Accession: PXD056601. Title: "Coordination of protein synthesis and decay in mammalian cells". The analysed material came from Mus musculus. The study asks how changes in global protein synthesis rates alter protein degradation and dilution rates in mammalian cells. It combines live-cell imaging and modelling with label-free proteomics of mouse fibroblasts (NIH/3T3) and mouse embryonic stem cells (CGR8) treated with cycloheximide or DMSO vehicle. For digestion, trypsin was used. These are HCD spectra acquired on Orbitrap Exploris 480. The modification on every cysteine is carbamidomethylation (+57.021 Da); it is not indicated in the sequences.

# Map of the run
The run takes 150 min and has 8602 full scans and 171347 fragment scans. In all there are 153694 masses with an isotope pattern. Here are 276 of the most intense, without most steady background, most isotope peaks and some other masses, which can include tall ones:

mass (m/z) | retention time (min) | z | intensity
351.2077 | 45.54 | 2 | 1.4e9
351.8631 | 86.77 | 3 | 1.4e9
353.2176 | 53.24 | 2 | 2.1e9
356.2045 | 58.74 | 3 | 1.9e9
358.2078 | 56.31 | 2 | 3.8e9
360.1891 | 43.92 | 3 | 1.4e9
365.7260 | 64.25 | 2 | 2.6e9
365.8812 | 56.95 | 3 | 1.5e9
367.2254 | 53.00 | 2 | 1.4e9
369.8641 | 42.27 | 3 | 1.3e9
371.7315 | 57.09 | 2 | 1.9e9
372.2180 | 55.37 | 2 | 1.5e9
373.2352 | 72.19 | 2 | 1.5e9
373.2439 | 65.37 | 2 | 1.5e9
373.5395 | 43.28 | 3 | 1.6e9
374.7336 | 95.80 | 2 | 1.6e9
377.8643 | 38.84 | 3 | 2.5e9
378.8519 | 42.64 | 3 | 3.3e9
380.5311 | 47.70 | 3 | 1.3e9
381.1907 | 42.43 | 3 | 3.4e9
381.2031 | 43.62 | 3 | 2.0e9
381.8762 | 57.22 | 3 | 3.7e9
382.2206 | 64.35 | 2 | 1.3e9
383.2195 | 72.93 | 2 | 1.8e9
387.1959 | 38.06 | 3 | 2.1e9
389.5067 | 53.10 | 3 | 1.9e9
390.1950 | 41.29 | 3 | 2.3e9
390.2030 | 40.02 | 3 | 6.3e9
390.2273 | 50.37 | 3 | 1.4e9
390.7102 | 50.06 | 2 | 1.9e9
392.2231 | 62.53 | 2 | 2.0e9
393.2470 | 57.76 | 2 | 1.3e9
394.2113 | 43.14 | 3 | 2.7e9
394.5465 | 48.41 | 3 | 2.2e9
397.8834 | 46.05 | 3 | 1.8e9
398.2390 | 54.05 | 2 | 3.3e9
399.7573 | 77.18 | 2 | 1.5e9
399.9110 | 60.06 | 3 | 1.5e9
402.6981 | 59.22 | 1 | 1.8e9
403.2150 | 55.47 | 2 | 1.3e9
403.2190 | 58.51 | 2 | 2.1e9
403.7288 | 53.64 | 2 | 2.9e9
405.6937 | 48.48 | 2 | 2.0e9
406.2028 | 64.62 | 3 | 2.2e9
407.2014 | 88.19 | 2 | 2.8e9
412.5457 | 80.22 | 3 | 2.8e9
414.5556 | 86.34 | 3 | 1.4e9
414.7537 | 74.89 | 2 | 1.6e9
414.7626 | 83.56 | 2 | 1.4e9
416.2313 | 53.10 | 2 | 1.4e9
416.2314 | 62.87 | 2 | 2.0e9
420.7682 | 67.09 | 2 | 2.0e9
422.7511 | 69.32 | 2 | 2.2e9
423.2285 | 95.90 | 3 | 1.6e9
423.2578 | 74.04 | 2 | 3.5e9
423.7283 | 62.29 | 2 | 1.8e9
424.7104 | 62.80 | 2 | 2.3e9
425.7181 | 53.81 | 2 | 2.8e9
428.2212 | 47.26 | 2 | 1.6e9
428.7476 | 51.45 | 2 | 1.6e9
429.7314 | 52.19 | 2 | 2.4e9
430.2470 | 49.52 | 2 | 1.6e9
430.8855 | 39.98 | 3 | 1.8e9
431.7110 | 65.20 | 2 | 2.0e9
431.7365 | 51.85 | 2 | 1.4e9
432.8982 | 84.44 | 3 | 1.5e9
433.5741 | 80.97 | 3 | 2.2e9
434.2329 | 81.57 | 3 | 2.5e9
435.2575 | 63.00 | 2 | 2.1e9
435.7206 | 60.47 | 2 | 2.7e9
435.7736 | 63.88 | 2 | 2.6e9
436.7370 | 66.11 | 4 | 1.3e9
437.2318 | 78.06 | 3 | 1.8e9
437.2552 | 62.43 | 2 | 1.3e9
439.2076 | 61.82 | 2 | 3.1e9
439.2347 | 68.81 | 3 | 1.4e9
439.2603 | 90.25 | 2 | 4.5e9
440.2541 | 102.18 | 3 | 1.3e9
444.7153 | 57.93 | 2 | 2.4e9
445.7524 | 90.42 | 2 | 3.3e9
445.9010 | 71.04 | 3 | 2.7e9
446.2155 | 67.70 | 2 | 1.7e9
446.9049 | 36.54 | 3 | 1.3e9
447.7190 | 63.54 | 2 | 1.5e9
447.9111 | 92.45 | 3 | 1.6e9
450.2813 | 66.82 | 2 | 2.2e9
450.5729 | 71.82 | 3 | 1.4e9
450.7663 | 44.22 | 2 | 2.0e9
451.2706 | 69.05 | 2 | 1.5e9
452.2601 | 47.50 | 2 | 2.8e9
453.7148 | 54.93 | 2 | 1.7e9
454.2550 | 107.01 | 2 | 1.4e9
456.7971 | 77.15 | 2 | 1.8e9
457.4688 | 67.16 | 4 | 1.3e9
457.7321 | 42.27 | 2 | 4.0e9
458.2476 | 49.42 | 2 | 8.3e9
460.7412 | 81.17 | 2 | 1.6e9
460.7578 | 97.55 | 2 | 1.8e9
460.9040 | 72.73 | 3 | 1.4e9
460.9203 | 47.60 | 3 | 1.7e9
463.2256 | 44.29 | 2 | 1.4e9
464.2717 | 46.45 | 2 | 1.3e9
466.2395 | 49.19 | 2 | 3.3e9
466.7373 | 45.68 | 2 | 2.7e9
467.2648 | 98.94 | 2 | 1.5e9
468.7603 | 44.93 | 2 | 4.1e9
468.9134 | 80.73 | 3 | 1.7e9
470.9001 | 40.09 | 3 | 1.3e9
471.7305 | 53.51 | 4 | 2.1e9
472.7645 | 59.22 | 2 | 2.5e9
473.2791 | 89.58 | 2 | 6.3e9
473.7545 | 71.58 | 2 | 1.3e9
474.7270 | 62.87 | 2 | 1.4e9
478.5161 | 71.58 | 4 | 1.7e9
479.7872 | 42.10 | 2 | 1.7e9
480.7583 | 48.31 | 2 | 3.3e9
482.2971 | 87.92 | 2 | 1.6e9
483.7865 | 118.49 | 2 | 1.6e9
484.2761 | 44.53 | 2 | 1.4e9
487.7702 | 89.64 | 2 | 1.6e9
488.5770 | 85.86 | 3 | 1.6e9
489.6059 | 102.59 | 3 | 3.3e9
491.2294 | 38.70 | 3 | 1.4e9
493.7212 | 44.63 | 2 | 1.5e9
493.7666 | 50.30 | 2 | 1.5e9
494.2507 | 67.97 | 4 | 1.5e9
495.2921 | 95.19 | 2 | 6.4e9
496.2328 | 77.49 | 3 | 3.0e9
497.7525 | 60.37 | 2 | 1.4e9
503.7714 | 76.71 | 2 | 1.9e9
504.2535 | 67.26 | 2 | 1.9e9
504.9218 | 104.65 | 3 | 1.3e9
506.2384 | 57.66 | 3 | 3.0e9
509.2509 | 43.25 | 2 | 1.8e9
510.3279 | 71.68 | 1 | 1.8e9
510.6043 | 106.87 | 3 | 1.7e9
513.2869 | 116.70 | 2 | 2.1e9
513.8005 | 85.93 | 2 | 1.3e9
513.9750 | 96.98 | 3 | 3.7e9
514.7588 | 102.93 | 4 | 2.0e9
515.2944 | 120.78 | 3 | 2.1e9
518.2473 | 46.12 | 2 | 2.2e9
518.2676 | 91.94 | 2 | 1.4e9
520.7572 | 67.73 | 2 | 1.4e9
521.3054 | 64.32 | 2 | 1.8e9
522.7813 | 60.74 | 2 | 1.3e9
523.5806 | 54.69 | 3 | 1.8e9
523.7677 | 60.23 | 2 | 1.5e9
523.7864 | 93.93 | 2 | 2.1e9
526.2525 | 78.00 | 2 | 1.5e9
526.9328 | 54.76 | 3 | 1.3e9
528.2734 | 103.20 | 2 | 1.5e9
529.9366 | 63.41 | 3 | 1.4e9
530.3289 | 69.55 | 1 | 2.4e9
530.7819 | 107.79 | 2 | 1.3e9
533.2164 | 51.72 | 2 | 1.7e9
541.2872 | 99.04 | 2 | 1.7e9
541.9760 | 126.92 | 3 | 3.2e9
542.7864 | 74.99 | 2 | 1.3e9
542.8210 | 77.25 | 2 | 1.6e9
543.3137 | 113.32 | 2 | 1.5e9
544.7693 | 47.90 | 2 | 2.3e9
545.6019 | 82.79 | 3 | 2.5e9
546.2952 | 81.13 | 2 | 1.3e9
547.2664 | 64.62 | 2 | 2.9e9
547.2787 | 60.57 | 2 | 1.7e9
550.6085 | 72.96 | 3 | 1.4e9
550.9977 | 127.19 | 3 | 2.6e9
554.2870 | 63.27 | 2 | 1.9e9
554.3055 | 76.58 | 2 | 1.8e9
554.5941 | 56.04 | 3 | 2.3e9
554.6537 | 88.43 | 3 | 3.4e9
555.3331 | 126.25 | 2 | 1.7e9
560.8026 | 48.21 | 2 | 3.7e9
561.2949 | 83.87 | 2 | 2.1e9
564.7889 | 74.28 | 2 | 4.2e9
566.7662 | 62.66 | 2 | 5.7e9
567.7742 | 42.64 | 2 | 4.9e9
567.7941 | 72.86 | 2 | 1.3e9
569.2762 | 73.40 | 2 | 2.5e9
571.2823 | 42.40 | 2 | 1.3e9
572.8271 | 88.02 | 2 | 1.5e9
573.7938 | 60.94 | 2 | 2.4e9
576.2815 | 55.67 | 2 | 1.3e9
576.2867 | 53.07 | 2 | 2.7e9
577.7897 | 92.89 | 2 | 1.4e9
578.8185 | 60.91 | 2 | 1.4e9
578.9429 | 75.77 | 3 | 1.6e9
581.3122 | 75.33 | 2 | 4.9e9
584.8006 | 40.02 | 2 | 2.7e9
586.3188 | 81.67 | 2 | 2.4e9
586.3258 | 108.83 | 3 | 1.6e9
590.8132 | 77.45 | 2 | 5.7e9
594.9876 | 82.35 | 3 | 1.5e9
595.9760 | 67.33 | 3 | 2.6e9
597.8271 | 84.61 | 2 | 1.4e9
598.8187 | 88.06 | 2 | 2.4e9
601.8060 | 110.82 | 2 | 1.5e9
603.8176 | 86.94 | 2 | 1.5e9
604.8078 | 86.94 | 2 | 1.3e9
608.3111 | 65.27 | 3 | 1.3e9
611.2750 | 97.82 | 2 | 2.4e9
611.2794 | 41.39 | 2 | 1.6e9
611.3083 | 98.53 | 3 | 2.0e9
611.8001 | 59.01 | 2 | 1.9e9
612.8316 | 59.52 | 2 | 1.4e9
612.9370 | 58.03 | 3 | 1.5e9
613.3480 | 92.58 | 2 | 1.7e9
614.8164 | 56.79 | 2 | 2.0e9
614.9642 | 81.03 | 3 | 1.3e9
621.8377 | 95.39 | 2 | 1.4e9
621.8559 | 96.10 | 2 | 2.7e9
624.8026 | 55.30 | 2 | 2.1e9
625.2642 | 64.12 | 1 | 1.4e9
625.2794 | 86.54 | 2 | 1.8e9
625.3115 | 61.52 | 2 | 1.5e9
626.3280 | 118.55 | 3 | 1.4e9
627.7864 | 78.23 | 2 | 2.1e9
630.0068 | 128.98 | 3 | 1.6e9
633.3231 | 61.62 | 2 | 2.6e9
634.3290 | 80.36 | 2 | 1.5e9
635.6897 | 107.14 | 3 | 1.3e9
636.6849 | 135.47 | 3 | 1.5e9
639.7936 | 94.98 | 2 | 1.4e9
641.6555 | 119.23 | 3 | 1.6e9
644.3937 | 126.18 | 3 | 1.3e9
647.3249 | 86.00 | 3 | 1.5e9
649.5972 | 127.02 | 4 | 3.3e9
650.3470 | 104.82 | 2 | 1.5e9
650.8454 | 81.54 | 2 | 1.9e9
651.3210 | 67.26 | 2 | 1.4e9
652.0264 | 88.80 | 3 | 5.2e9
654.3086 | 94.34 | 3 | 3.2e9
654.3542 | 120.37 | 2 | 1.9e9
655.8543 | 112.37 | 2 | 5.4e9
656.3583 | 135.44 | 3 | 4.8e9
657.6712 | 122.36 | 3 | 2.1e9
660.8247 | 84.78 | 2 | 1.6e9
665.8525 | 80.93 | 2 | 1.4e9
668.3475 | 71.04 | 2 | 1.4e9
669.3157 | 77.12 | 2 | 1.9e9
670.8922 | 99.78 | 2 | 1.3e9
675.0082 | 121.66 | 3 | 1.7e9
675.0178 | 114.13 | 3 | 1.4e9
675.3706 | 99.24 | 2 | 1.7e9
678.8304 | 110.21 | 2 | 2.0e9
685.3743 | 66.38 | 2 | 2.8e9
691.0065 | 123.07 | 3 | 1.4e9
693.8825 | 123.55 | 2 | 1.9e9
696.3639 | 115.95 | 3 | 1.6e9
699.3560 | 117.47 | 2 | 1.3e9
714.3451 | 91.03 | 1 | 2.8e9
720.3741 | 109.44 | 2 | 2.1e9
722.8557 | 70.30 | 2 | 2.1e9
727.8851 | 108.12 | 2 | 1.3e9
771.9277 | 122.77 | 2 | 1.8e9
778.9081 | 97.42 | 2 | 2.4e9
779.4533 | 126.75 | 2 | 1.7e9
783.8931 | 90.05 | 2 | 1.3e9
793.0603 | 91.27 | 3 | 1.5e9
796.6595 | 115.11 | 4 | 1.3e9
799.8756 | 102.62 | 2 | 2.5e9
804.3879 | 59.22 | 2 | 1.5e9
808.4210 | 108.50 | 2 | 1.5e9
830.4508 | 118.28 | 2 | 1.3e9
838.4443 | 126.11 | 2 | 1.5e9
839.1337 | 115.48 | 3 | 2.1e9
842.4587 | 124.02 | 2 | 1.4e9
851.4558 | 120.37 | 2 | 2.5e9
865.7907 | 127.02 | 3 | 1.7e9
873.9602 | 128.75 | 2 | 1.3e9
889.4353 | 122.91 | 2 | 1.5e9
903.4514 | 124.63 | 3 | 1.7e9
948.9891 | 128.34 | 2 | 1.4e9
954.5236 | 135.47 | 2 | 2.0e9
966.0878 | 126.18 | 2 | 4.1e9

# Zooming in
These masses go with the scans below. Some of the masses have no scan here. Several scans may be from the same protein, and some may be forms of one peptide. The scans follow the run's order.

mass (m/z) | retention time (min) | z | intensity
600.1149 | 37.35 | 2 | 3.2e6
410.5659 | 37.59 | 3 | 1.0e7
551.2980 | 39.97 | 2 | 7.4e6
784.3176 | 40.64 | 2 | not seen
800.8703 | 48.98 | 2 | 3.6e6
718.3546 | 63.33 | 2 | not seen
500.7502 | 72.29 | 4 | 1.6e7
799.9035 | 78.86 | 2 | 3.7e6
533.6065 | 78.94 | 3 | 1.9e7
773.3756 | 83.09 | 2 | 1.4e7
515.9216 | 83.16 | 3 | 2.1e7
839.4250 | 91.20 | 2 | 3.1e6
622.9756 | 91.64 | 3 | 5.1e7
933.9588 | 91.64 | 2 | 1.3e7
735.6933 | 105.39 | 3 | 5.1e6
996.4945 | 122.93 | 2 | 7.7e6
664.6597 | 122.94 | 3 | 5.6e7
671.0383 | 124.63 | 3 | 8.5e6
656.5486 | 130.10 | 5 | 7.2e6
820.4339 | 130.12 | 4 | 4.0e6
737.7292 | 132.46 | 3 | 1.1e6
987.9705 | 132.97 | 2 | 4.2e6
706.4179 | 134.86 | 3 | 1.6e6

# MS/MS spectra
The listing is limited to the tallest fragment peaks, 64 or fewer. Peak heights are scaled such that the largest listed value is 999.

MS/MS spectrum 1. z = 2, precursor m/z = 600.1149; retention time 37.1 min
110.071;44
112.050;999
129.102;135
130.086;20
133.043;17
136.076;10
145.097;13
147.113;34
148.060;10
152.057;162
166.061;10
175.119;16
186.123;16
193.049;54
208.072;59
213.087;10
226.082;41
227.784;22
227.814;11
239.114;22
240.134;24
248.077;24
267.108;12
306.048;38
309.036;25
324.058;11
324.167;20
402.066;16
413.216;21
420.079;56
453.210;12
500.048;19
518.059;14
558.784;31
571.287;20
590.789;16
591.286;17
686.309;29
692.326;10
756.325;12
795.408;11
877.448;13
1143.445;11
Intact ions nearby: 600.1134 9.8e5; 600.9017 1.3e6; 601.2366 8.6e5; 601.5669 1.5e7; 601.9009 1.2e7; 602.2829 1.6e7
Annotated peaks: none
Shortlist: unknown

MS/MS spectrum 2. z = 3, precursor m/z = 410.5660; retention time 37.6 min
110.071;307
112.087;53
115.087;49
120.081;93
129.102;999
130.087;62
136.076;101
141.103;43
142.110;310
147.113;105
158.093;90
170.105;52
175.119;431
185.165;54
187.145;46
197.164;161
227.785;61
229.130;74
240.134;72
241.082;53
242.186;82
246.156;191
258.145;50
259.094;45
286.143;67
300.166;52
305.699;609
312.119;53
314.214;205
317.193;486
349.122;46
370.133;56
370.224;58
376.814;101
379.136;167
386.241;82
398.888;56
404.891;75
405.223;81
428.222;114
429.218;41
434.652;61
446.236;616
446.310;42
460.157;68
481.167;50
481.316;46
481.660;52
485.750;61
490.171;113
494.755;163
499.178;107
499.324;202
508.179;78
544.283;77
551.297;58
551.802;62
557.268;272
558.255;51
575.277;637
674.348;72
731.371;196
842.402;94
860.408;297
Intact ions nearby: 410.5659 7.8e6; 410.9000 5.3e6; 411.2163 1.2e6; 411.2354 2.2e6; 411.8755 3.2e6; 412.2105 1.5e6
Annotated peaks: 175.119 y1 +R; 246.156 y2 +A; 317.193 y3 +A; 446.236 y4 +E; 575.277 y5 +E; 674.348 y6 +V; 731.371 y7 +G; 860.408 y8 +E; 494.755 y9^2 +K; 551.297 y10^2 +I; 242.186 b2 +KI; 499.324 b4 +KE; 158.093 y1-NH3; 229.130 y2-NH3; 300.166 y3-NH3; 428.222 y4-H2O; 557.268 y5-H2O; 558.255 y5-NH3; 842.402 y8-H2O; 485.750 y9-H2O^2; 481.316 b4-H2O; 404.891 p-NH3^3; 240.134 int(KE-H2O); 241.082 int(EE-H2O); 258.145 int(KE); 259.094 int(EE); 112.087 R-NH3 immonium; 405.223 p-NH3^3+i; 551.802 y10^2+i
Shortlist:
1. KIKEGVEEAAR: confident

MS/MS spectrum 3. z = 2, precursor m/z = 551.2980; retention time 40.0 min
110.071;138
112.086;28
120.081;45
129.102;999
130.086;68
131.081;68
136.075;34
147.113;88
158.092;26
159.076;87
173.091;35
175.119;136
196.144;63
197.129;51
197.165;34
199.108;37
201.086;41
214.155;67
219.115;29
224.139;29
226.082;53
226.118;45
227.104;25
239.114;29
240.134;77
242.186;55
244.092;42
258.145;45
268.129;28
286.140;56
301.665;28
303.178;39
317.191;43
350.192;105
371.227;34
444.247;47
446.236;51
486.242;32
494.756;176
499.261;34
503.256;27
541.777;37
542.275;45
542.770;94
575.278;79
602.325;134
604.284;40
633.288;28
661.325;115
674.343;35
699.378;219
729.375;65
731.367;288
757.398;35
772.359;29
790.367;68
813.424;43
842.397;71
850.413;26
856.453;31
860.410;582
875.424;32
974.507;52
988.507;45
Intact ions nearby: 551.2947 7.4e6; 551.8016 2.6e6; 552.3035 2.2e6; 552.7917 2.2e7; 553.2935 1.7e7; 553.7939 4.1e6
Relative to scan 2, this peptide measures about 128.09 Da lighter. Recurring here: scan 2's y1, y3, y4, y5, y6, y7, y8 and y9^2. Moved by the same mass: that scan's b4 to 371.227 (b3 here).
Annotated peaks: 175.119 y1 +R; 317.191 y3 +AA; 446.236 y4 +E; 575.278 y5 +E; 674.343 y6 +V; 731.367 y7 +G; 860.410 y8 +E; 988.507 y9 +K; 494.756 y9^2; 242.186 b2 +IK; 371.227 b3 +E; 158.092 y1-NH3; 842.397 y8-H2O; 486.242 y9-NH3^2; 268.129 int(EGV-H2O); 286.140 int(EGV); 112.086 R-NH3 immonium
Shortlist:
1. IKEGVEEAAR: confident

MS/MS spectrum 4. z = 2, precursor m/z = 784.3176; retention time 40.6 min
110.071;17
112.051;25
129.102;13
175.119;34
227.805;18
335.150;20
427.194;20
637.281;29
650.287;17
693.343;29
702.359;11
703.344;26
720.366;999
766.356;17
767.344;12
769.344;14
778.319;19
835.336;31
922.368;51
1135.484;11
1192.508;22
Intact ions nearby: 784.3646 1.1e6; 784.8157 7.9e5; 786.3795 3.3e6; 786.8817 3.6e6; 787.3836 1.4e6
Annotated peaks: 175.119 y1 +R; 335.150 y2 +C; 778.319 y7; 835.336 y8 +G; 922.368 y9 +S; 1135.484 y12 +GGV; 1192.508 y13 +G
Shortlist:
1. SAGCGGGVSGPGSSDCR: fairly confident

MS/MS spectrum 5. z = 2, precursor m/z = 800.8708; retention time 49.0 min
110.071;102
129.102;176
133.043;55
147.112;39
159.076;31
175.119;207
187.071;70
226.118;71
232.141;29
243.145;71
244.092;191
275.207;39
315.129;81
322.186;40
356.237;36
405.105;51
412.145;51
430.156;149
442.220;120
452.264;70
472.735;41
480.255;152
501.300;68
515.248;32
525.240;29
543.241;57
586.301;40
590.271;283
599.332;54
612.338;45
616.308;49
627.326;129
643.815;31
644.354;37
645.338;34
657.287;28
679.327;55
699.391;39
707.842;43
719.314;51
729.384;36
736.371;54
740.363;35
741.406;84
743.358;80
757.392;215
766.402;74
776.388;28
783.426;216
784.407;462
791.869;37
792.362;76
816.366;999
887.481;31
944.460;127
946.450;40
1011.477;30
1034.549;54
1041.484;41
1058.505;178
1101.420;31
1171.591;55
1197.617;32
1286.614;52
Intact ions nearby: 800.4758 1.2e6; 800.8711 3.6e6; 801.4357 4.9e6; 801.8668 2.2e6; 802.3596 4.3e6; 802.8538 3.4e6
Annotated peaks: 175.119 y1 +R; 232.141 y2 +G; 590.271 y5 +PTC; 719.314 y6 +E; 816.366 y7 +P; 944.460 y8 +K; 472.735 y8^2; 1058.505 y9 +N; 1171.591 y10 +L; 586.301 y10^2; 1286.614 y11 +D; 643.815 y11^2; 679.327 y12^2 +A; 707.842 y13^2 +G; 743.358 y14^2 +A; 187.071 b2 +DA; 244.092 b3 +G; 315.129 b4 +A; 430.156 b5 +D; 543.241 b6 +L; 657.287 b7 +N; 1011.477 b10 +KPE; 1041.484 y9-NH3; 412.145 b5-H2O; 159.076 a2; 515.248 a6; 791.869 p-H2O^2; 792.362 p-NH3^2; 243.145 int(NK); 133.043 C(cam) immonium
Shortlist:
1. DAGADLNKPEPTCGR: confident

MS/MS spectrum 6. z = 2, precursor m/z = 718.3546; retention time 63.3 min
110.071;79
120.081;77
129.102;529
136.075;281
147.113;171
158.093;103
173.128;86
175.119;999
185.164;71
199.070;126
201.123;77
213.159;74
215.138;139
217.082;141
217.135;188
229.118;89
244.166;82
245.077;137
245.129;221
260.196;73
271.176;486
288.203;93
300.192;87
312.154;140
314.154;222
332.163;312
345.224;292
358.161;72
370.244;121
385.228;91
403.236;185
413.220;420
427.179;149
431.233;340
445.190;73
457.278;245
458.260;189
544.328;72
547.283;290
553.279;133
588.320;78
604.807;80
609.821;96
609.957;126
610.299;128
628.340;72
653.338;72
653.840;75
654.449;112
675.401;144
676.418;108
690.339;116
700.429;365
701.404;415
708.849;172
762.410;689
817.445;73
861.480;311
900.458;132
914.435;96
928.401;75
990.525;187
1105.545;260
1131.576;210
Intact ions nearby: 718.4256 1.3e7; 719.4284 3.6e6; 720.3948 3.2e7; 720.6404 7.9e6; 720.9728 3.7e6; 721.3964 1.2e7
Annotated peaks: 175.119 y1 +R; 345.224 y3 +LG; 547.283 y5 +SD; 762.410 y7 +SK; 861.480 y8 +V; 990.525 y9 +E; 1105.545 y10 +D; 553.279 y10^2; 609.821 y11^2 +L; 653.338 y12^2 +S; 217.082 b2 +ES; 445.190 b4 +LD; 158.093 y1-NH3; 199.070 b2-H2O; 312.154 b3-H2O; 427.179 b4-H2O; 708.849 p-H2O^2; 358.161 int(LDE); 653.840 y12^2+i
Shortlist:
1. ESLDEVSKSDLGR selected as M+1: confident

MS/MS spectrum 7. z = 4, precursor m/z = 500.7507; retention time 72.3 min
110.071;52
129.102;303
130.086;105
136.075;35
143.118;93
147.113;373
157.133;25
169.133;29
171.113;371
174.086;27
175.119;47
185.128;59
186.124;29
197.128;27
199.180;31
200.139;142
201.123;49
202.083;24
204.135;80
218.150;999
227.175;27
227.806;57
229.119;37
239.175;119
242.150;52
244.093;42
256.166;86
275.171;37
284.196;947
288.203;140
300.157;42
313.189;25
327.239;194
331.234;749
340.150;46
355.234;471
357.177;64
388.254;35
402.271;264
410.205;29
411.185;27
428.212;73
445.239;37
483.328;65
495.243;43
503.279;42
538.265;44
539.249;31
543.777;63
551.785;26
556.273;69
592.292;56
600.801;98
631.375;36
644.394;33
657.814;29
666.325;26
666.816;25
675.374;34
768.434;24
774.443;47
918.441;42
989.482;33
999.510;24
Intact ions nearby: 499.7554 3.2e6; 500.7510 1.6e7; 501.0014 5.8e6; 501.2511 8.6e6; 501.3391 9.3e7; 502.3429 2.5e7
Annotated peaks: 147.113 y1 +K; 204.135 y2 +G; 275.171 y3 +A; 388.254 y4 +L; 503.279 y5 +D; 631.375 y6 +K; 768.434 y7 +H; 999.510 y10 +SGS; 543.777 y11^2 +S; 600.801 y12^2 +N; 666.325 y13^2 +M; 244.093 b2 +QD; 357.177 b3 +L; 428.212 b4 +A; 556.273 b5 +Q; 129.102 y1-H2O; 130.086 y1-NH3; 186.124 y2-H2O; 592.292 y12-NH3^2; 657.814 y13-NH3^2; 340.150 b3-NH3; 410.205 b4-H2O; 411.185 b4-NH3; 538.265 b5-H2O; 539.249 b5-NH3; 918.441 b18-H2O^2; 242.150 int(LAG); 300.157 int(DLA); 313.189 int(LAQ); 110.071 H immonium
Shortlist:
1. QDLAQLMNSSGSHKDLAGK: confident

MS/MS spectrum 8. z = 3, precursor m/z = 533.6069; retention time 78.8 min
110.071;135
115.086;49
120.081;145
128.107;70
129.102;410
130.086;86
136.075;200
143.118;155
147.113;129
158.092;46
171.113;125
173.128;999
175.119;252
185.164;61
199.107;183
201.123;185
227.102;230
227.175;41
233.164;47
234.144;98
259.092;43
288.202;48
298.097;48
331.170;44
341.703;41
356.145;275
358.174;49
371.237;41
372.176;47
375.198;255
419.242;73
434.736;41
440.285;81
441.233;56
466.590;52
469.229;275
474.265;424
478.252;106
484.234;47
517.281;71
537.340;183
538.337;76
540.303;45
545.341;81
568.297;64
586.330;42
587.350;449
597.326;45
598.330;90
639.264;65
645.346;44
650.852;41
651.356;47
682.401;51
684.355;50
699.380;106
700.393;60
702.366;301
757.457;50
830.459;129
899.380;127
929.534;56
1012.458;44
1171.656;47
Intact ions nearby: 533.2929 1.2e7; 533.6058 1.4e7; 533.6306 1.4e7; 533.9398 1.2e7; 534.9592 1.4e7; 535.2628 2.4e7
Annotated peaks: 175.119 y1 +R; 375.198 y3 +AE; 474.265 y4 +V; 587.350 y5 +L; 757.457 y7 +GL; 899.380 b8; 1012.458 b9 +L; 158.092 y1-NH3; 358.174 y3-NH3; 110.071 H immonium; 136.075 Y immonium
Shortlist:
1. YPHCAVNGLLVAER: fairly confident

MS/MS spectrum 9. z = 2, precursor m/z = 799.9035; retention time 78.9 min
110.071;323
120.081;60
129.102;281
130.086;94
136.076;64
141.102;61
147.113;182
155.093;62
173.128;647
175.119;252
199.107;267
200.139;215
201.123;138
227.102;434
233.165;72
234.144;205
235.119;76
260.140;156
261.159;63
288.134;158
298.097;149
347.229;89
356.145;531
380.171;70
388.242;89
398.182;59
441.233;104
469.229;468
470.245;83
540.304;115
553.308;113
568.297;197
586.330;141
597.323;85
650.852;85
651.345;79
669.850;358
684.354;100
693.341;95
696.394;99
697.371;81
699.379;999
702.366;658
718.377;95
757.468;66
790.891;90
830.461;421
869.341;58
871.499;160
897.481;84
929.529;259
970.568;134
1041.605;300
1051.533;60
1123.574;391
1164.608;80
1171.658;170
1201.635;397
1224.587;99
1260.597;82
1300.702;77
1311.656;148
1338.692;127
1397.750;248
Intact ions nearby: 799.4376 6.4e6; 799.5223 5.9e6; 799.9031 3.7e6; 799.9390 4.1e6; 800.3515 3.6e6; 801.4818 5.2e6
Annotated peaks: 175.119 y1 +R; 871.499 y8; 970.568 y9 +V; 1041.605 y10 +A; 1201.635 y11 +C; 1338.692 y12 +H; 669.850 y12^2; 718.377 y13^2 +P; 398.182 b3 +YPH; 380.171 b3-H2O; 110.071 H immonium; 136.076 Y immonium
Shortlist:
1. YPHCAVNGLLVAER: fairly confident
Probably mixed in: TVPEELVKPEELSK (2+, m/z 799.44): 147.113 y1; 201.123 b2; 234.144 y2; 347.229 y3; 702.366 y6; 830.461 y7; 929.529 y8; 1171.658 y10; 1300.702 y11; 1397.750 y12

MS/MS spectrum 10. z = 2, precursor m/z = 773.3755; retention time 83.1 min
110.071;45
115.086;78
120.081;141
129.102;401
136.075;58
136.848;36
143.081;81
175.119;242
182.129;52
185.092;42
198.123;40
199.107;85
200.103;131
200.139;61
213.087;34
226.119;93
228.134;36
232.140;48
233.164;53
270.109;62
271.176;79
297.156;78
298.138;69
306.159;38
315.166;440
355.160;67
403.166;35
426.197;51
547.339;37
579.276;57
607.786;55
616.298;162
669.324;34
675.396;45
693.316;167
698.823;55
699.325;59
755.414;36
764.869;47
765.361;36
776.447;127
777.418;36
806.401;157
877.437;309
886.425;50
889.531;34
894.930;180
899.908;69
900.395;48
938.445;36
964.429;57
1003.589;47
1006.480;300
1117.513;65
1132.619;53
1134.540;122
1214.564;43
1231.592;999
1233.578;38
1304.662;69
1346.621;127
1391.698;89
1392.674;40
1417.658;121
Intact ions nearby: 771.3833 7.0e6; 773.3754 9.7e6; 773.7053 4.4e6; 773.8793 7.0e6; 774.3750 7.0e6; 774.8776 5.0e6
Annotated peaks: 175.119 y1 +R; 306.159 y2 +M; 579.276 y4 +CL; 693.316 y5 +N; 806.401 y6 +I; 877.437 y7 +A; 1006.480 y8 +E; 1134.540 y9 +Q; 1231.592 y10 +P; 616.298 y10^2; 1346.621 y11 +D; 1417.658 y12 +A; 200.139 b2 +KA; 315.166 b3 +D; 669.324 b6 +PQE; 1117.513 y9-NH3; 1214.564 y10-NH3; 607.786 y10-NH3^2; 182.129 b2-H2O; 297.156 b3-H2O; 298.138 b3-NH3; 764.869 p-NH3^2; 185.092 int(DP-CO); 198.123 int(PQ-CO); 213.087 int(DP); 226.119 int(PQ); 228.134 int(IN); 355.160 int(PQE); 426.197 int(PQEA)
Shortlist:
1. KADPQEAINCLMR: confident

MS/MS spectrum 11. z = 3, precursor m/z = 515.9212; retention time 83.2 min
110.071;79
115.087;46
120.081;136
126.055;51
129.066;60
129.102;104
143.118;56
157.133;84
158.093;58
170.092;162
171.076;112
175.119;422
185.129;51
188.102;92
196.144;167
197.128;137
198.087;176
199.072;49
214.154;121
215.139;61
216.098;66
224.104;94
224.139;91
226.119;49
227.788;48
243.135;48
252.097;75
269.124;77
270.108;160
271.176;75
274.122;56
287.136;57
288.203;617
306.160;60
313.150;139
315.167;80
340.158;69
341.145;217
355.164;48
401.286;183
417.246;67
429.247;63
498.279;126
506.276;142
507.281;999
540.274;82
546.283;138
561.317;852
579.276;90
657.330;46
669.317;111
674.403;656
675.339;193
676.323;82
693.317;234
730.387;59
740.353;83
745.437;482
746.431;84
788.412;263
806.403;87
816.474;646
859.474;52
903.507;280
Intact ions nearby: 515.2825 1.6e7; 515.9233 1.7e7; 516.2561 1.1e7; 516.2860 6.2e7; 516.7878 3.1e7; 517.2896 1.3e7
The same neutral mass as scan 10, in a different charge state and at about the same time. The peaks in common include scan 10's b3, b6, y1, y2, y4, y5 and y6.
Annotated peaks: 175.119 y1 +R; 306.160 y2 +M; 579.276 y4 +CL; 693.317 y5 +N; 806.403 y6 +I; 315.167 b3 +KAD; 540.274 b5 +PQ; 669.317 b6 +E; 740.353 b7 +A; 158.093 y1-NH3
Shortlist:
1. KADPQEAINCLMR: fairly confident

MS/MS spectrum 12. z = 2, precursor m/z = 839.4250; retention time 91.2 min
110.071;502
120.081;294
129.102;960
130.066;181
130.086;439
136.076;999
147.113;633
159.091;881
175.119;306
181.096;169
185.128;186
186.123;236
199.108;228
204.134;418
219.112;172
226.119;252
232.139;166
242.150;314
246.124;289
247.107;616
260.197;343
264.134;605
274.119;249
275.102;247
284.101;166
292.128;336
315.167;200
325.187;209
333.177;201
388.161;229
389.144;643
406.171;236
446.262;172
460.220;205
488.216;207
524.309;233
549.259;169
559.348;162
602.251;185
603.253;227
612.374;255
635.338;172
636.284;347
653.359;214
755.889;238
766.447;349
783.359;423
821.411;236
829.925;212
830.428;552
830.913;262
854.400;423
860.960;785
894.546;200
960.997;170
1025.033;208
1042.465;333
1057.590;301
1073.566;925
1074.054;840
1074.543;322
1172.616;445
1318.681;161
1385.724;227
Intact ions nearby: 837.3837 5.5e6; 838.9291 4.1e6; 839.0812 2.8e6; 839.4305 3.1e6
Annotated peaks: 147.113 y1 +K; 260.197 y2 +L; 524.309 y4 +TY; 653.359 y5 +E; 766.447 y6 +L; 1057.590 y8 +YK; 1172.616 y9 +D; 1385.724 y11 +NV; 292.128 b2 +QY; 406.171 b3 +N; 129.102 y1-H2O; 130.086 y1-NH3; 635.338 y5-H2O; 274.119 b2-H2O; 275.102 b2-NH3; 388.161 b3-H2O; 389.144 b3-NH3; 488.216 b4-NH3; 602.251 b5-H2O; 264.134 a2; 829.925 p-H2O^2; 830.428 p-NH3^2; 136.076 Y immonium; 603.253 b5-H2O+i
Shortlist:
1. QYNVDYKLETYLK selected as M+1: confident

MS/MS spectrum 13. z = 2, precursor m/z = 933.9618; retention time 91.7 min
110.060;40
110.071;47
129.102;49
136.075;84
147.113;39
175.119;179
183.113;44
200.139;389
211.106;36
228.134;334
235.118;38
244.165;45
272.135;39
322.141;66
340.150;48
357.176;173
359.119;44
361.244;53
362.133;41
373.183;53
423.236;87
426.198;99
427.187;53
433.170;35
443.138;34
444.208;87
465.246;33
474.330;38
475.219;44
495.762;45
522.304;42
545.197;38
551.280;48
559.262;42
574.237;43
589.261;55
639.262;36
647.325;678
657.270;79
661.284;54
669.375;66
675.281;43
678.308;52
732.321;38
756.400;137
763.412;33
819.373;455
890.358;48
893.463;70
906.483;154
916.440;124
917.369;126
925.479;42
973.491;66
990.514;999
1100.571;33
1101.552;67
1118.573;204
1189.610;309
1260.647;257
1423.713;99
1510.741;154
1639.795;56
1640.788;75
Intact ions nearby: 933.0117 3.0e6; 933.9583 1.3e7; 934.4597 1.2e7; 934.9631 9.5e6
Annotated peaks: 175.119 y1 +R; 423.236 y3 +FT; 522.304 y4 +V; 669.375 y5 +F; 756.400 y6 +S; 893.463 y7 +H; 990.514 y8 +P; 495.762 y8^2; 1118.573 y9 +Q; 1189.610 y10 +A; 1260.647 y11 +A; 1423.713 y12 +Y; 1510.741 y13 +S; 1639.795 y14 +E; 228.134 b2 +NL; 357.176 b3 +E; 444.208 b4 +S; 678.308 b6 +YA; 973.491 y8-NH3; 1100.571 y9-H2O; 1101.552 y9-NH3; 551.280 y9-NH3^2; 211.106 b2-NH3; 340.150 b3-NH3; 426.198 b4-H2O; 427.187 b4-NH3; 589.261 b5-H2O; 661.284 b6-NH3; 732.321 b7-NH3; 200.139 a2; 235.118 int(PH); 322.141 int(SYA); 110.071 H immonium; 136.075 Y immonium; 1640.788 y14+i
Shortlist:
1. NLESYAAQPHSFVFTR: confident

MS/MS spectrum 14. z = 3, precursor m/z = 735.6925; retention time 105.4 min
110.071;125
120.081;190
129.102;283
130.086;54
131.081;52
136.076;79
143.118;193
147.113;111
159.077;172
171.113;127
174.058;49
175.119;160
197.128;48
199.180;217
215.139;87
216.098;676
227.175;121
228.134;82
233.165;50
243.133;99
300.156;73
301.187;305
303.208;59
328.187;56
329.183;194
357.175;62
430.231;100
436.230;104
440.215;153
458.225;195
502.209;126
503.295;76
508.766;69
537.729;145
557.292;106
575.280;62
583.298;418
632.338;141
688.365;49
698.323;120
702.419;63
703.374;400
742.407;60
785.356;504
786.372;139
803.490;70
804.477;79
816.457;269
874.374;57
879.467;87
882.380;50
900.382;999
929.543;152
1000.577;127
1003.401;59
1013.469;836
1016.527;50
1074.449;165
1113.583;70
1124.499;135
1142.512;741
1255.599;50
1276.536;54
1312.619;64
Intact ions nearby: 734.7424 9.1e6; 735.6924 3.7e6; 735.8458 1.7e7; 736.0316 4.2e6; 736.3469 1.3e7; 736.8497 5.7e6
Annotated peaks: 147.113 y1 +K; 303.208 y2 +R; 503.295 y4 +AE; 632.338 y5 +E; 703.374 y6 +A; 816.457 y7 +L; 929.543 y8 +L; 1000.577 y9 +A; 174.058 b1 +[Acetyl]-M; 874.374 b8; 1003.401 b9 +E; 502.209 b9^2; 1074.449 b10 +A; 537.729 b10^2; 1276.536 b12 +MA; 129.102 y1-H2O; 130.086 y1-NH3
Shortlist:
1. [Acetyl]-MDNSGKQAEAMALLAEAERK: confident
Probably mixed in: TGGLEIDSDFGGFR (2+, m/z 735.84): 159.077 b2; 175.119 y1; 216.098 b3; 329.183 b4; 436.230 y4; 458.225 b5; 583.298 y5; 698.323 y6; 785.356 y7; 900.382 y8; 1013.469 y9; 1142.512 y10; 1255.599 y11; 1312.619 y12

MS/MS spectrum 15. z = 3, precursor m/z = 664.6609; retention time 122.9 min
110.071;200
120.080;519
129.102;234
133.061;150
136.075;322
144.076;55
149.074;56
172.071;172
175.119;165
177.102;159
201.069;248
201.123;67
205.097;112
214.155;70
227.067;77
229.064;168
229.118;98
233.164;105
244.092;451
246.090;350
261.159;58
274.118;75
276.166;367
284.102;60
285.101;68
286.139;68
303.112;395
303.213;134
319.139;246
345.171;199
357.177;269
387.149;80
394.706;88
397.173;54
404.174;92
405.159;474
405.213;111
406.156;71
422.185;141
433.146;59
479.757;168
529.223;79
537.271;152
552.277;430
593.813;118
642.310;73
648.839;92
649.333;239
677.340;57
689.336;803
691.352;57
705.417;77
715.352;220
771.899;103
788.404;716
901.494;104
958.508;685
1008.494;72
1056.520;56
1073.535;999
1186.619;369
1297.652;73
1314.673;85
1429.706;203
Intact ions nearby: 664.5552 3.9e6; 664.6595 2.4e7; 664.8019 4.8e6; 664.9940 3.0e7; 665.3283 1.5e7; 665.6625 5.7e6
Annotated peaks: 175.119 y1 +R; 276.166 y2 +T; 405.213 y3 +E; 552.277 y4 +F; 689.336 y5 +H; 345.171 y5^2; 788.404 y6 +V; 394.706 y6^2; 901.494 y7 +I; 958.508 y8 +G; 479.757 y8^2; 1073.535 y9 +D; 537.271 y9^2; 1186.619 y10 +I; 593.813 y10^2; 1314.673 y11 +Q; 1429.706 y12 +D; 715.352 y12^2; 771.899 y13^2 +I; 246.090 b2 +MN; 303.112 b3 +G; 1297.652 y11-NH3; 648.839 y11-H2O^2; 649.333 y11-NH3^2; 229.064 b2-NH3; 285.101 b3-H2O; 144.076 int(NG-CO); 172.071 int(NG); 177.102 int(GF-CO); 201.123 int(ID-CO); 205.097 int(GF); 229.118 int(ID); 233.164 int(FI-CO); 244.092 int(DQ); 261.159 int(FI); 286.139 int(IDG); 319.139 int(NGF); 357.177 int(IDQ); 110.071 H immonium; 120.080 F immonium
Shortlist:
1. MNGFIDQIDGIVHFETR: confident

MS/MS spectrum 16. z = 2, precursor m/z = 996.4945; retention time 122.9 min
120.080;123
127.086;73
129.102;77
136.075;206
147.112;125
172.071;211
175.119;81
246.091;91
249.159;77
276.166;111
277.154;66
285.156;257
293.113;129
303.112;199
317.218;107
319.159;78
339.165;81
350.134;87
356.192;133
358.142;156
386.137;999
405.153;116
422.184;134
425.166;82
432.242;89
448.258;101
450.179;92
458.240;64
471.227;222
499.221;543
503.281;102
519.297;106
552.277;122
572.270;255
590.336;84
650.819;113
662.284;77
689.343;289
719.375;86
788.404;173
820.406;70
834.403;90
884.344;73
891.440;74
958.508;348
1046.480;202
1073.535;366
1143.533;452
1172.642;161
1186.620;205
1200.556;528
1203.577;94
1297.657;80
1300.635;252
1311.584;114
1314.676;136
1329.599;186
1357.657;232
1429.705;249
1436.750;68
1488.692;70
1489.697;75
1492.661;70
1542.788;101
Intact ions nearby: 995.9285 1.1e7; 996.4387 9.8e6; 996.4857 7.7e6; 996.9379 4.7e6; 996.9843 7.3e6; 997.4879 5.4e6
The same neutral mass as scan 15, at another charge and at about the same time. Shared peaks include scan 15's y4, y5, y6, y8, y9, y10, y11 and y12.
Annotated peaks: 175.119 y1 +R; 276.166 y2 +T; 552.277 y4 +FE; 689.343 y5 +H; 788.404 y6 +V; 958.508 y8 +GI; 1073.535 y9 +D; 1186.620 y10 +I; 1314.676 y11 +Q; 1429.705 y12 +D; 1542.788 y13 +I; 246.091 b2 +MN; 303.112 b3 +G; 450.179 b4 +F; 1297.657 y11-NH3; 422.184 a4; 120.080 F immonium
Shortlist:
1. MNGFIDQIDGIVHFETR: fairly confident

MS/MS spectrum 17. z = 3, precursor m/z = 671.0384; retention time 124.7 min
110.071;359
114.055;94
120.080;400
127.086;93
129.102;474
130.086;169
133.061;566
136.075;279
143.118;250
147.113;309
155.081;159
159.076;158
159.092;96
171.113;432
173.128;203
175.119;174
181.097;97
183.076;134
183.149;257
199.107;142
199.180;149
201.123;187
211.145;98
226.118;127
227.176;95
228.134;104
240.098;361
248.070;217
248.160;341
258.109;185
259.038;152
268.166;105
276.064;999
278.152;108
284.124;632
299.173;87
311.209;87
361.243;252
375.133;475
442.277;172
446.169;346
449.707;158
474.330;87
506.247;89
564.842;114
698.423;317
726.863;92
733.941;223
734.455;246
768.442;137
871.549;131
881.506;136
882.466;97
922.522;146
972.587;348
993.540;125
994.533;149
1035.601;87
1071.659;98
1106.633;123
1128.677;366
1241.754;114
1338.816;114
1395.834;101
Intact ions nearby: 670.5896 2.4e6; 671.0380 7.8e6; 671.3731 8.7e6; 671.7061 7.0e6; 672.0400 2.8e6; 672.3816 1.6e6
Annotated peaks: 147.113 y1 +K; 248.160 y2 +T; 361.243 y3 +L; 474.330 y4 +I; 871.549 y7 +HFL; 972.587 y8 +T; 1071.659 y9 +V; 1128.677 y10 +G; 564.842 y10^2; 1241.754 y11 +L; 1338.816 y12 +P; 1395.834 y13 +G; 698.423 y13^2; 733.941 y14^2 +A; 276.064 b2 +DC; 375.133 b3 +V; 446.169 b4 +A; 129.102 y1-H2O; 130.086 y1-NH3; 248.070 a2; 127.086 int(GP-CO); 143.118 int(VA-CO); 155.081 int(GP); 171.113 int(VA); 173.128 int(VT-CO); 183.149 int(PL-CO); 199.180 int(LI-CO); 201.123 int(VT); 211.145 int(PL); 226.118 int(AGP); 227.176 int(LI); 228.134 int(VAG); 268.166 int(GPL); 299.173 int(AVAG); 110.071 H immonium; 120.080 F immonium
Shortlist:
1. DCVAVAGPLGVTHFLILTK: confident

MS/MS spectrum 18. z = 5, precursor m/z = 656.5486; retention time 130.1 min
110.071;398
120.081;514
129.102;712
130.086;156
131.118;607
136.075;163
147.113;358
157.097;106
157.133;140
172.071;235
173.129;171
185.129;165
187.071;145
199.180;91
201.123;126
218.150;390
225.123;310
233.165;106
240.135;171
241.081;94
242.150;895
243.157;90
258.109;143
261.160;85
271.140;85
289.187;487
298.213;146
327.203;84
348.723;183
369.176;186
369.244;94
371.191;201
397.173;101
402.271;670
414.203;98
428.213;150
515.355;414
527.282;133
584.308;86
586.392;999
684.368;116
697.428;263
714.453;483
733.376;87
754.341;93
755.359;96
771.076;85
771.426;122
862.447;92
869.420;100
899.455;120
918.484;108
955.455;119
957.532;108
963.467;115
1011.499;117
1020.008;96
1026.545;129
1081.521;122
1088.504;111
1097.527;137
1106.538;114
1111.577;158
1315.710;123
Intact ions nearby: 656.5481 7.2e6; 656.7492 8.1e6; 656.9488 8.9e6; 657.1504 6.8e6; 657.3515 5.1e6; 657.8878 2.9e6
Annotated peaks: 147.113 y1 +K; 218.150 y2 +A; 289.187 y3 +A; 402.271 y4 +L; 515.355 y5 +I; 586.392 y6 +A; 714.453 y7 +Q; 1315.710 y12; 684.368 y18^3; 242.150 b2 +IQ; 371.191 b3 +E; 428.213 b4 +G; 527.282 b5 +V; 584.308 b6 +G; 129.102 y1-H2O; 130.086 y1-NH3; 201.123 y2-NH3; 697.428 y7-NH3; 225.123 b2-NH3; 157.097 int(GV); 157.133 int(AI-CO); 172.071 int(GN); 185.129 int(AI); 187.071 int(EG); 233.165 int(LF-CO); 258.109 int(QE); 261.160 int(LF); 271.140 int(VGN); 298.213 int(AIL); 327.203 int(NVL); 110.071 H immonium; 120.081 F immonium
Shortlist:
1. IQEGVGNGNVLFHSFVHKTEEELQAILAAK: confident

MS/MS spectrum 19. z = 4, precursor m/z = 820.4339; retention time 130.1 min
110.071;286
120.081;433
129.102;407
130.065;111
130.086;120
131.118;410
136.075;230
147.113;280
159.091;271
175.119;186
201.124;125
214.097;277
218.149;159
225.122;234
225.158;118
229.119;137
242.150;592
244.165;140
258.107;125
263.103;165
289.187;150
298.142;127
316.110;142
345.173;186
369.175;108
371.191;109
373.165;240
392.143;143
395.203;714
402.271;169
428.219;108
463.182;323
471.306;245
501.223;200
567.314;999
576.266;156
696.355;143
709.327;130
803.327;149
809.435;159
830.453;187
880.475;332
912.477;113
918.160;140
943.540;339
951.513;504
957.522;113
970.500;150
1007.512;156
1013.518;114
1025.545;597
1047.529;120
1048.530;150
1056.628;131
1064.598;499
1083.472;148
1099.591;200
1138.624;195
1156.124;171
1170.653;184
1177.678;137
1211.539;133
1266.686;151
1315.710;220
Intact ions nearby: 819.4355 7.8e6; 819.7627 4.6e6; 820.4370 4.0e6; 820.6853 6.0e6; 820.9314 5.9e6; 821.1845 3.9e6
The same neutral mass as scan 18, in a different charge state and at about the same time. Shared peaks include scan 18's b2, b3, y1, y2, y3, y4 and y12.
Annotated peaks: 147.113 y1 +K; 218.149 y2 +A; 289.187 y3 +A; 402.271 y4 +L; 1315.710 y12; 957.522 y17^2; 1099.591 y19^2 +FH; 1156.124 y20^2 +L; 918.160 y25^3; 242.150 b2 +IQ; 371.191 b3 +E; 129.102 y1-H2O; 130.086 y1-NH3; 201.124 y2-NH3; 225.122 b2-NH3; 501.223 int(EEEL); 110.071 H immonium; 120.081 F immonium
Shortlist:
1. IQEGVGNGNVLFHSFVHKTEEELQAILAAK: fairly confident
Probably mixed in: DLLDQILMLDPAKR (2+, m/z 820.96): 175.119 y1; 229.119 b2; 471.306 y4; 830.453 y7; 943.540 y8; 1056.628 y9

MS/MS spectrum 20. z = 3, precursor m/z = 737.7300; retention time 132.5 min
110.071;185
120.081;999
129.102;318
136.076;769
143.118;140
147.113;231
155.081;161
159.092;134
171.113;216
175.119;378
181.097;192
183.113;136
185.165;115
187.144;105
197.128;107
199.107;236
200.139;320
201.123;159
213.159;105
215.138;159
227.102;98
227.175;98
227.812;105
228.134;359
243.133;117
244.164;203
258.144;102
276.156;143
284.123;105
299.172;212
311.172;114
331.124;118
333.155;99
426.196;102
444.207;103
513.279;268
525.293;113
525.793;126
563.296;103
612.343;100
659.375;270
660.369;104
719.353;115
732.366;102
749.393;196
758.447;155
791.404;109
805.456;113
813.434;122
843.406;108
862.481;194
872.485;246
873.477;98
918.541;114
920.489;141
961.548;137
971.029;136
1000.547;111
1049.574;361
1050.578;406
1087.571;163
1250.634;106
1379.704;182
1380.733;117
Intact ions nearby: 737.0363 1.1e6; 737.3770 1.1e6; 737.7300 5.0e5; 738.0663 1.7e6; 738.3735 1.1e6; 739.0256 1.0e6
Annotated peaks: 175.119 y1 +R; 659.375 y5; 758.447 y6 +V; 872.485 y7 +N; 1000.547 y8 +Q; 1087.571 y9 +S; 1250.634 y10 +Y; 749.393 b7; 862.481 b8 +L; 961.548 b9 +V; 732.366 b7-NH3; 110.071 H immonium; 136.076 Y immonium
Shortlist:
1. QDAIHAILVYSQNVEELLR: confident

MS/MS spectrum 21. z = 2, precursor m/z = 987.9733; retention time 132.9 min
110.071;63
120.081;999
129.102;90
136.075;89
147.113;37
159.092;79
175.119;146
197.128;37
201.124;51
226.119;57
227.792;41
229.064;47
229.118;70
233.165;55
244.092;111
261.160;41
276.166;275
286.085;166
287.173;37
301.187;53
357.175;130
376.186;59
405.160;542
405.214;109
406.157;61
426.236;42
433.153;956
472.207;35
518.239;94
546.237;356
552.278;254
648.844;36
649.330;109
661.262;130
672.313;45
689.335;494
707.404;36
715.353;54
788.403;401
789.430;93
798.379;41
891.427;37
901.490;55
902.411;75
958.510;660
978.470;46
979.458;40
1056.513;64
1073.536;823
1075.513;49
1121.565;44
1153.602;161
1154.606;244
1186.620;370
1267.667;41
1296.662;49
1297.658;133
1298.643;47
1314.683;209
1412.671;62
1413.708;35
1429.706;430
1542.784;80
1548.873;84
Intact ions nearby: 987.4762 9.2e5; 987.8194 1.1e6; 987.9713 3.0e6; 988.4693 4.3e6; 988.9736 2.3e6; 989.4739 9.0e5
Relative to scan 15, this peptide measures about 17.03 Da lighter. The peaks in common include scan 15's y6, y7, y8, y9, y10, y11, y12 and y12^2. Shifted by that mass: that scan's b2 to 229.064, b3 to 286.085.
Annotated peaks: 175.119 y1 +R; 276.166 y2 +T; 552.278 y4 +FE; 689.335 y5 +H; 788.403 y6 +V; 901.490 y7 +I; 958.510 y8 +G; 1073.536 y9 +D; 1186.620 y10 +I; 1314.683 y11 +Q; 1429.706 y12 +D; 715.353 y12^2; 1542.784 y13 +I; 229.064 b2 +MN[Ammonia-loss]; 286.085 b3 +G; 433.153 b4 +F; 546.237 b5 +I; 661.262 b6 +D; 902.411 b8 +QI; 672.313 y5-NH3; 1056.513 y9-NH3; 1296.662 y11-H2O; 1297.658 y11-NH3; 649.330 y11-NH3^2; 1412.671 y12-NH3; 405.160 a4; 518.239 a5; 979.458 p-NH3^2; 201.124 int(ID-CO); 229.118 int(ID); 233.165 int(FI-CO); 244.092 int(DQ); 261.160 int(FI); 357.175 int(IDQ); 376.186 int(FID); 472.207 int(DQID); 110.071 H immonium; 120.081 F immonium
Shortlist:
1. MN[Ammonia-loss]GFIDQIDGIVHFETR: leaning

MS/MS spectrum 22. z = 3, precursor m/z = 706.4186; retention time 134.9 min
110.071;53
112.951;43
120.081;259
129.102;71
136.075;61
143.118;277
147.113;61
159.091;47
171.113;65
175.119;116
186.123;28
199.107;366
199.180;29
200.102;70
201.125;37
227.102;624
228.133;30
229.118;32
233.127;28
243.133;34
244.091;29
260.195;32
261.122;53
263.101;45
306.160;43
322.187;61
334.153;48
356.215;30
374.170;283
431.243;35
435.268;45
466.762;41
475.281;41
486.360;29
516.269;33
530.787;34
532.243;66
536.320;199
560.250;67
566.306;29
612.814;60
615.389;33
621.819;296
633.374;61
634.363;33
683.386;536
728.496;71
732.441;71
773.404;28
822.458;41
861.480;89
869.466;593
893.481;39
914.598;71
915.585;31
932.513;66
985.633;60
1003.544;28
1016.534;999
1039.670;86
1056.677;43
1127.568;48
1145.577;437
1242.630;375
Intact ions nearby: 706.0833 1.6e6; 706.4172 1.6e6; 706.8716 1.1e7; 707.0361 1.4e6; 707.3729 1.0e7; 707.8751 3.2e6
Annotated peaks: 147.113 y1 +K; 260.195 y2 +L; 486.360 y4 +LL; 728.496 y6 +LE; 914.598 y8 +SV; 985.633 y9 +A; 1056.677 y10 +A; 199.107 b2 +TP; 633.374 b6; 732.441 b7 +V; 861.480 b8 +E; 431.243 b8^2; 932.513 b9 +A; 466.762 b9^2; 530.787 b10^2 +Q; 566.306 b11^2 +A; 129.102 y1-H2O; 171.113 a2; 110.071 H immonium
Shortlist:
1. TPLHLAVEAQAASVLELLLK selected as M+1: confident

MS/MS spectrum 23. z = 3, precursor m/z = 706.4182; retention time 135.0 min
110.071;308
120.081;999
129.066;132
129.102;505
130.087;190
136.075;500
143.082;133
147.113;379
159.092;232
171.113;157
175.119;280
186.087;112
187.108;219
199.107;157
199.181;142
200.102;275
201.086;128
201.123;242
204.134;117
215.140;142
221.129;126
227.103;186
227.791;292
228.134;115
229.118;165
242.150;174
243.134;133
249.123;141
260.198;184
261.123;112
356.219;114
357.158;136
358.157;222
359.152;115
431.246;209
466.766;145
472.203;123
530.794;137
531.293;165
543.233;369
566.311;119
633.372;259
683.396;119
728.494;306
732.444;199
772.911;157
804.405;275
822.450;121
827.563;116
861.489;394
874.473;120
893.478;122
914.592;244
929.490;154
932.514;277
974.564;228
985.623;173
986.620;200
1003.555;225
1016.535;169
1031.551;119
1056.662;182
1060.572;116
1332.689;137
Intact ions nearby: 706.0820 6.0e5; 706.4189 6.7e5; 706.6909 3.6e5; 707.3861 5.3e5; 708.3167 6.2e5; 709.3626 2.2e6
Annotated peaks: 147.113 y1 +K; 260.198 y2 +L; 728.494 y6; 827.563 y7 +V; 914.592 y8 +S; 985.623 y9 +A; 1056.662 y10 +A; 199.107 b2 +TP; 633.372 b6; 732.444 b7 +V; 861.489 b8 +E; 431.246 b8^2; 932.514 b9 +A; 466.766 b9^2; 1060.572 b10 +Q; 530.794 b10^2; 566.311 b11^2 +A; 129.102 y1-H2O; 130.087 y1-NH3; 171.113 a2; 356.219 int(LEL); 110.071 H immonium; 531.293 b10^2+i; 986.620 y9+i
Shortlist:
1. TPLHLAVEAQAASVLELLLK selected as M+1: confident

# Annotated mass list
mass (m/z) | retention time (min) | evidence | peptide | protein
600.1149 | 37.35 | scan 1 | no label | -
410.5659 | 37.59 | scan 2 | KIKEGVEEAAR | Timm44
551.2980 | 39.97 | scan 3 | IKEGVEEAAR | Timm44
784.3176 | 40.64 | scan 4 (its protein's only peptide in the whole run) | SAGCGGGVSGPGSSDCR | Rgl2 (rests on one peptide)
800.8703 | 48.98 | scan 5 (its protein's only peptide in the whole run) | DAGADLNKPEPTCGR | Nfkbib (rests on one peptide)
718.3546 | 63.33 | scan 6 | ESLDEVSKSDLGR selected as M+1 | Timm44
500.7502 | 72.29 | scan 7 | QDLAQLMNSSGSHKDLAGK | Cops4
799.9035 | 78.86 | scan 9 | YPHCAVNGLLVAER | Emc8
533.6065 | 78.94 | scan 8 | YPHCAVNGLLVAER | Emc8
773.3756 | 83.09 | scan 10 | KADPQEAINCLMR | Napa
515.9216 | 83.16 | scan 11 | KADPQEAINCLMR | Napa
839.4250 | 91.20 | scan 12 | QYNVDYKLETYLK selected as M+1 | Cops4
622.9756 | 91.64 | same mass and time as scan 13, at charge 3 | NLESYAAQPHSFVFTR | Ppan
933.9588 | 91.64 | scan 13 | NLESYAAQPHSFVFTR | Ppan
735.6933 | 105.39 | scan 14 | [Acetyl]-MDNSGKQAEAMALLAEAERK | Napa
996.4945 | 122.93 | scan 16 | MNGFIDQIDGIVHFETR | Cops4
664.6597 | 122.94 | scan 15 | MNGFIDQIDGIVHFETR | Cops4
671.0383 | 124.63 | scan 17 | DCVAVAGPLGVTHFLILTK | Ppan
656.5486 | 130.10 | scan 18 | IQEGVGNGNVLFHSFVHKTEEELQAILAAK | Ppan
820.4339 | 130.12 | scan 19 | IQEGVGNGNVLFHSFVHKTEEELQAILAAK | Ppan
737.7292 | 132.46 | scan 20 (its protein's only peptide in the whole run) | QDAIHAILVYSQNVEELLR | Uncharacterized protein C3orf38 homolog (Q3TTL0) (rests on one peptide)
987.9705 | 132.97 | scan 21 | MN[Ammonia-loss]GFIDQIDGIVHFETR (uncertain) | Cops4, if the peptide is right
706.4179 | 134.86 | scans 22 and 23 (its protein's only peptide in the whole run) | TPLHLAVEAQAASVLELLLK selected as M+1 | Nfkbib (rests on one peptide)

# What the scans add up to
- Scans 2, 3 and 6: 3 peptides of Mitochondrial import inner membrane translocase subunit TIM44 (Timm44, O35857). These scans cover residues 131-154 of its 452 residues.
- Scans 5, 22 and 23: 2 peptides of NF-kappa-B inhibitor beta (Nfkbib, Q60778). These scans cover residues 228-262 of its 359 residues.
- Scans 7, 12, 15 and 16: 3 peptides of COP9 signalosome complex subunit 4 (Cops4, O88544). These scans cover residues 7-25, 138-150 and 348-364 of its 406 residues. Scan 21 may belong here too.
- Scans 10, 11 and 14: 2 peptides of Alpha-soluble NSF attachment protein (Napa, Q9DB05). These scans cover residues 1-20 and 94-106 of its 295 residues.
- Scans 13, 17, 18 and 19: 3 peptides of Suppressor of SWI4 1 homolog (Ppan, Q91YU8). These scans cover residues 21-36, 72-90 and 286-315 of its 470 residues.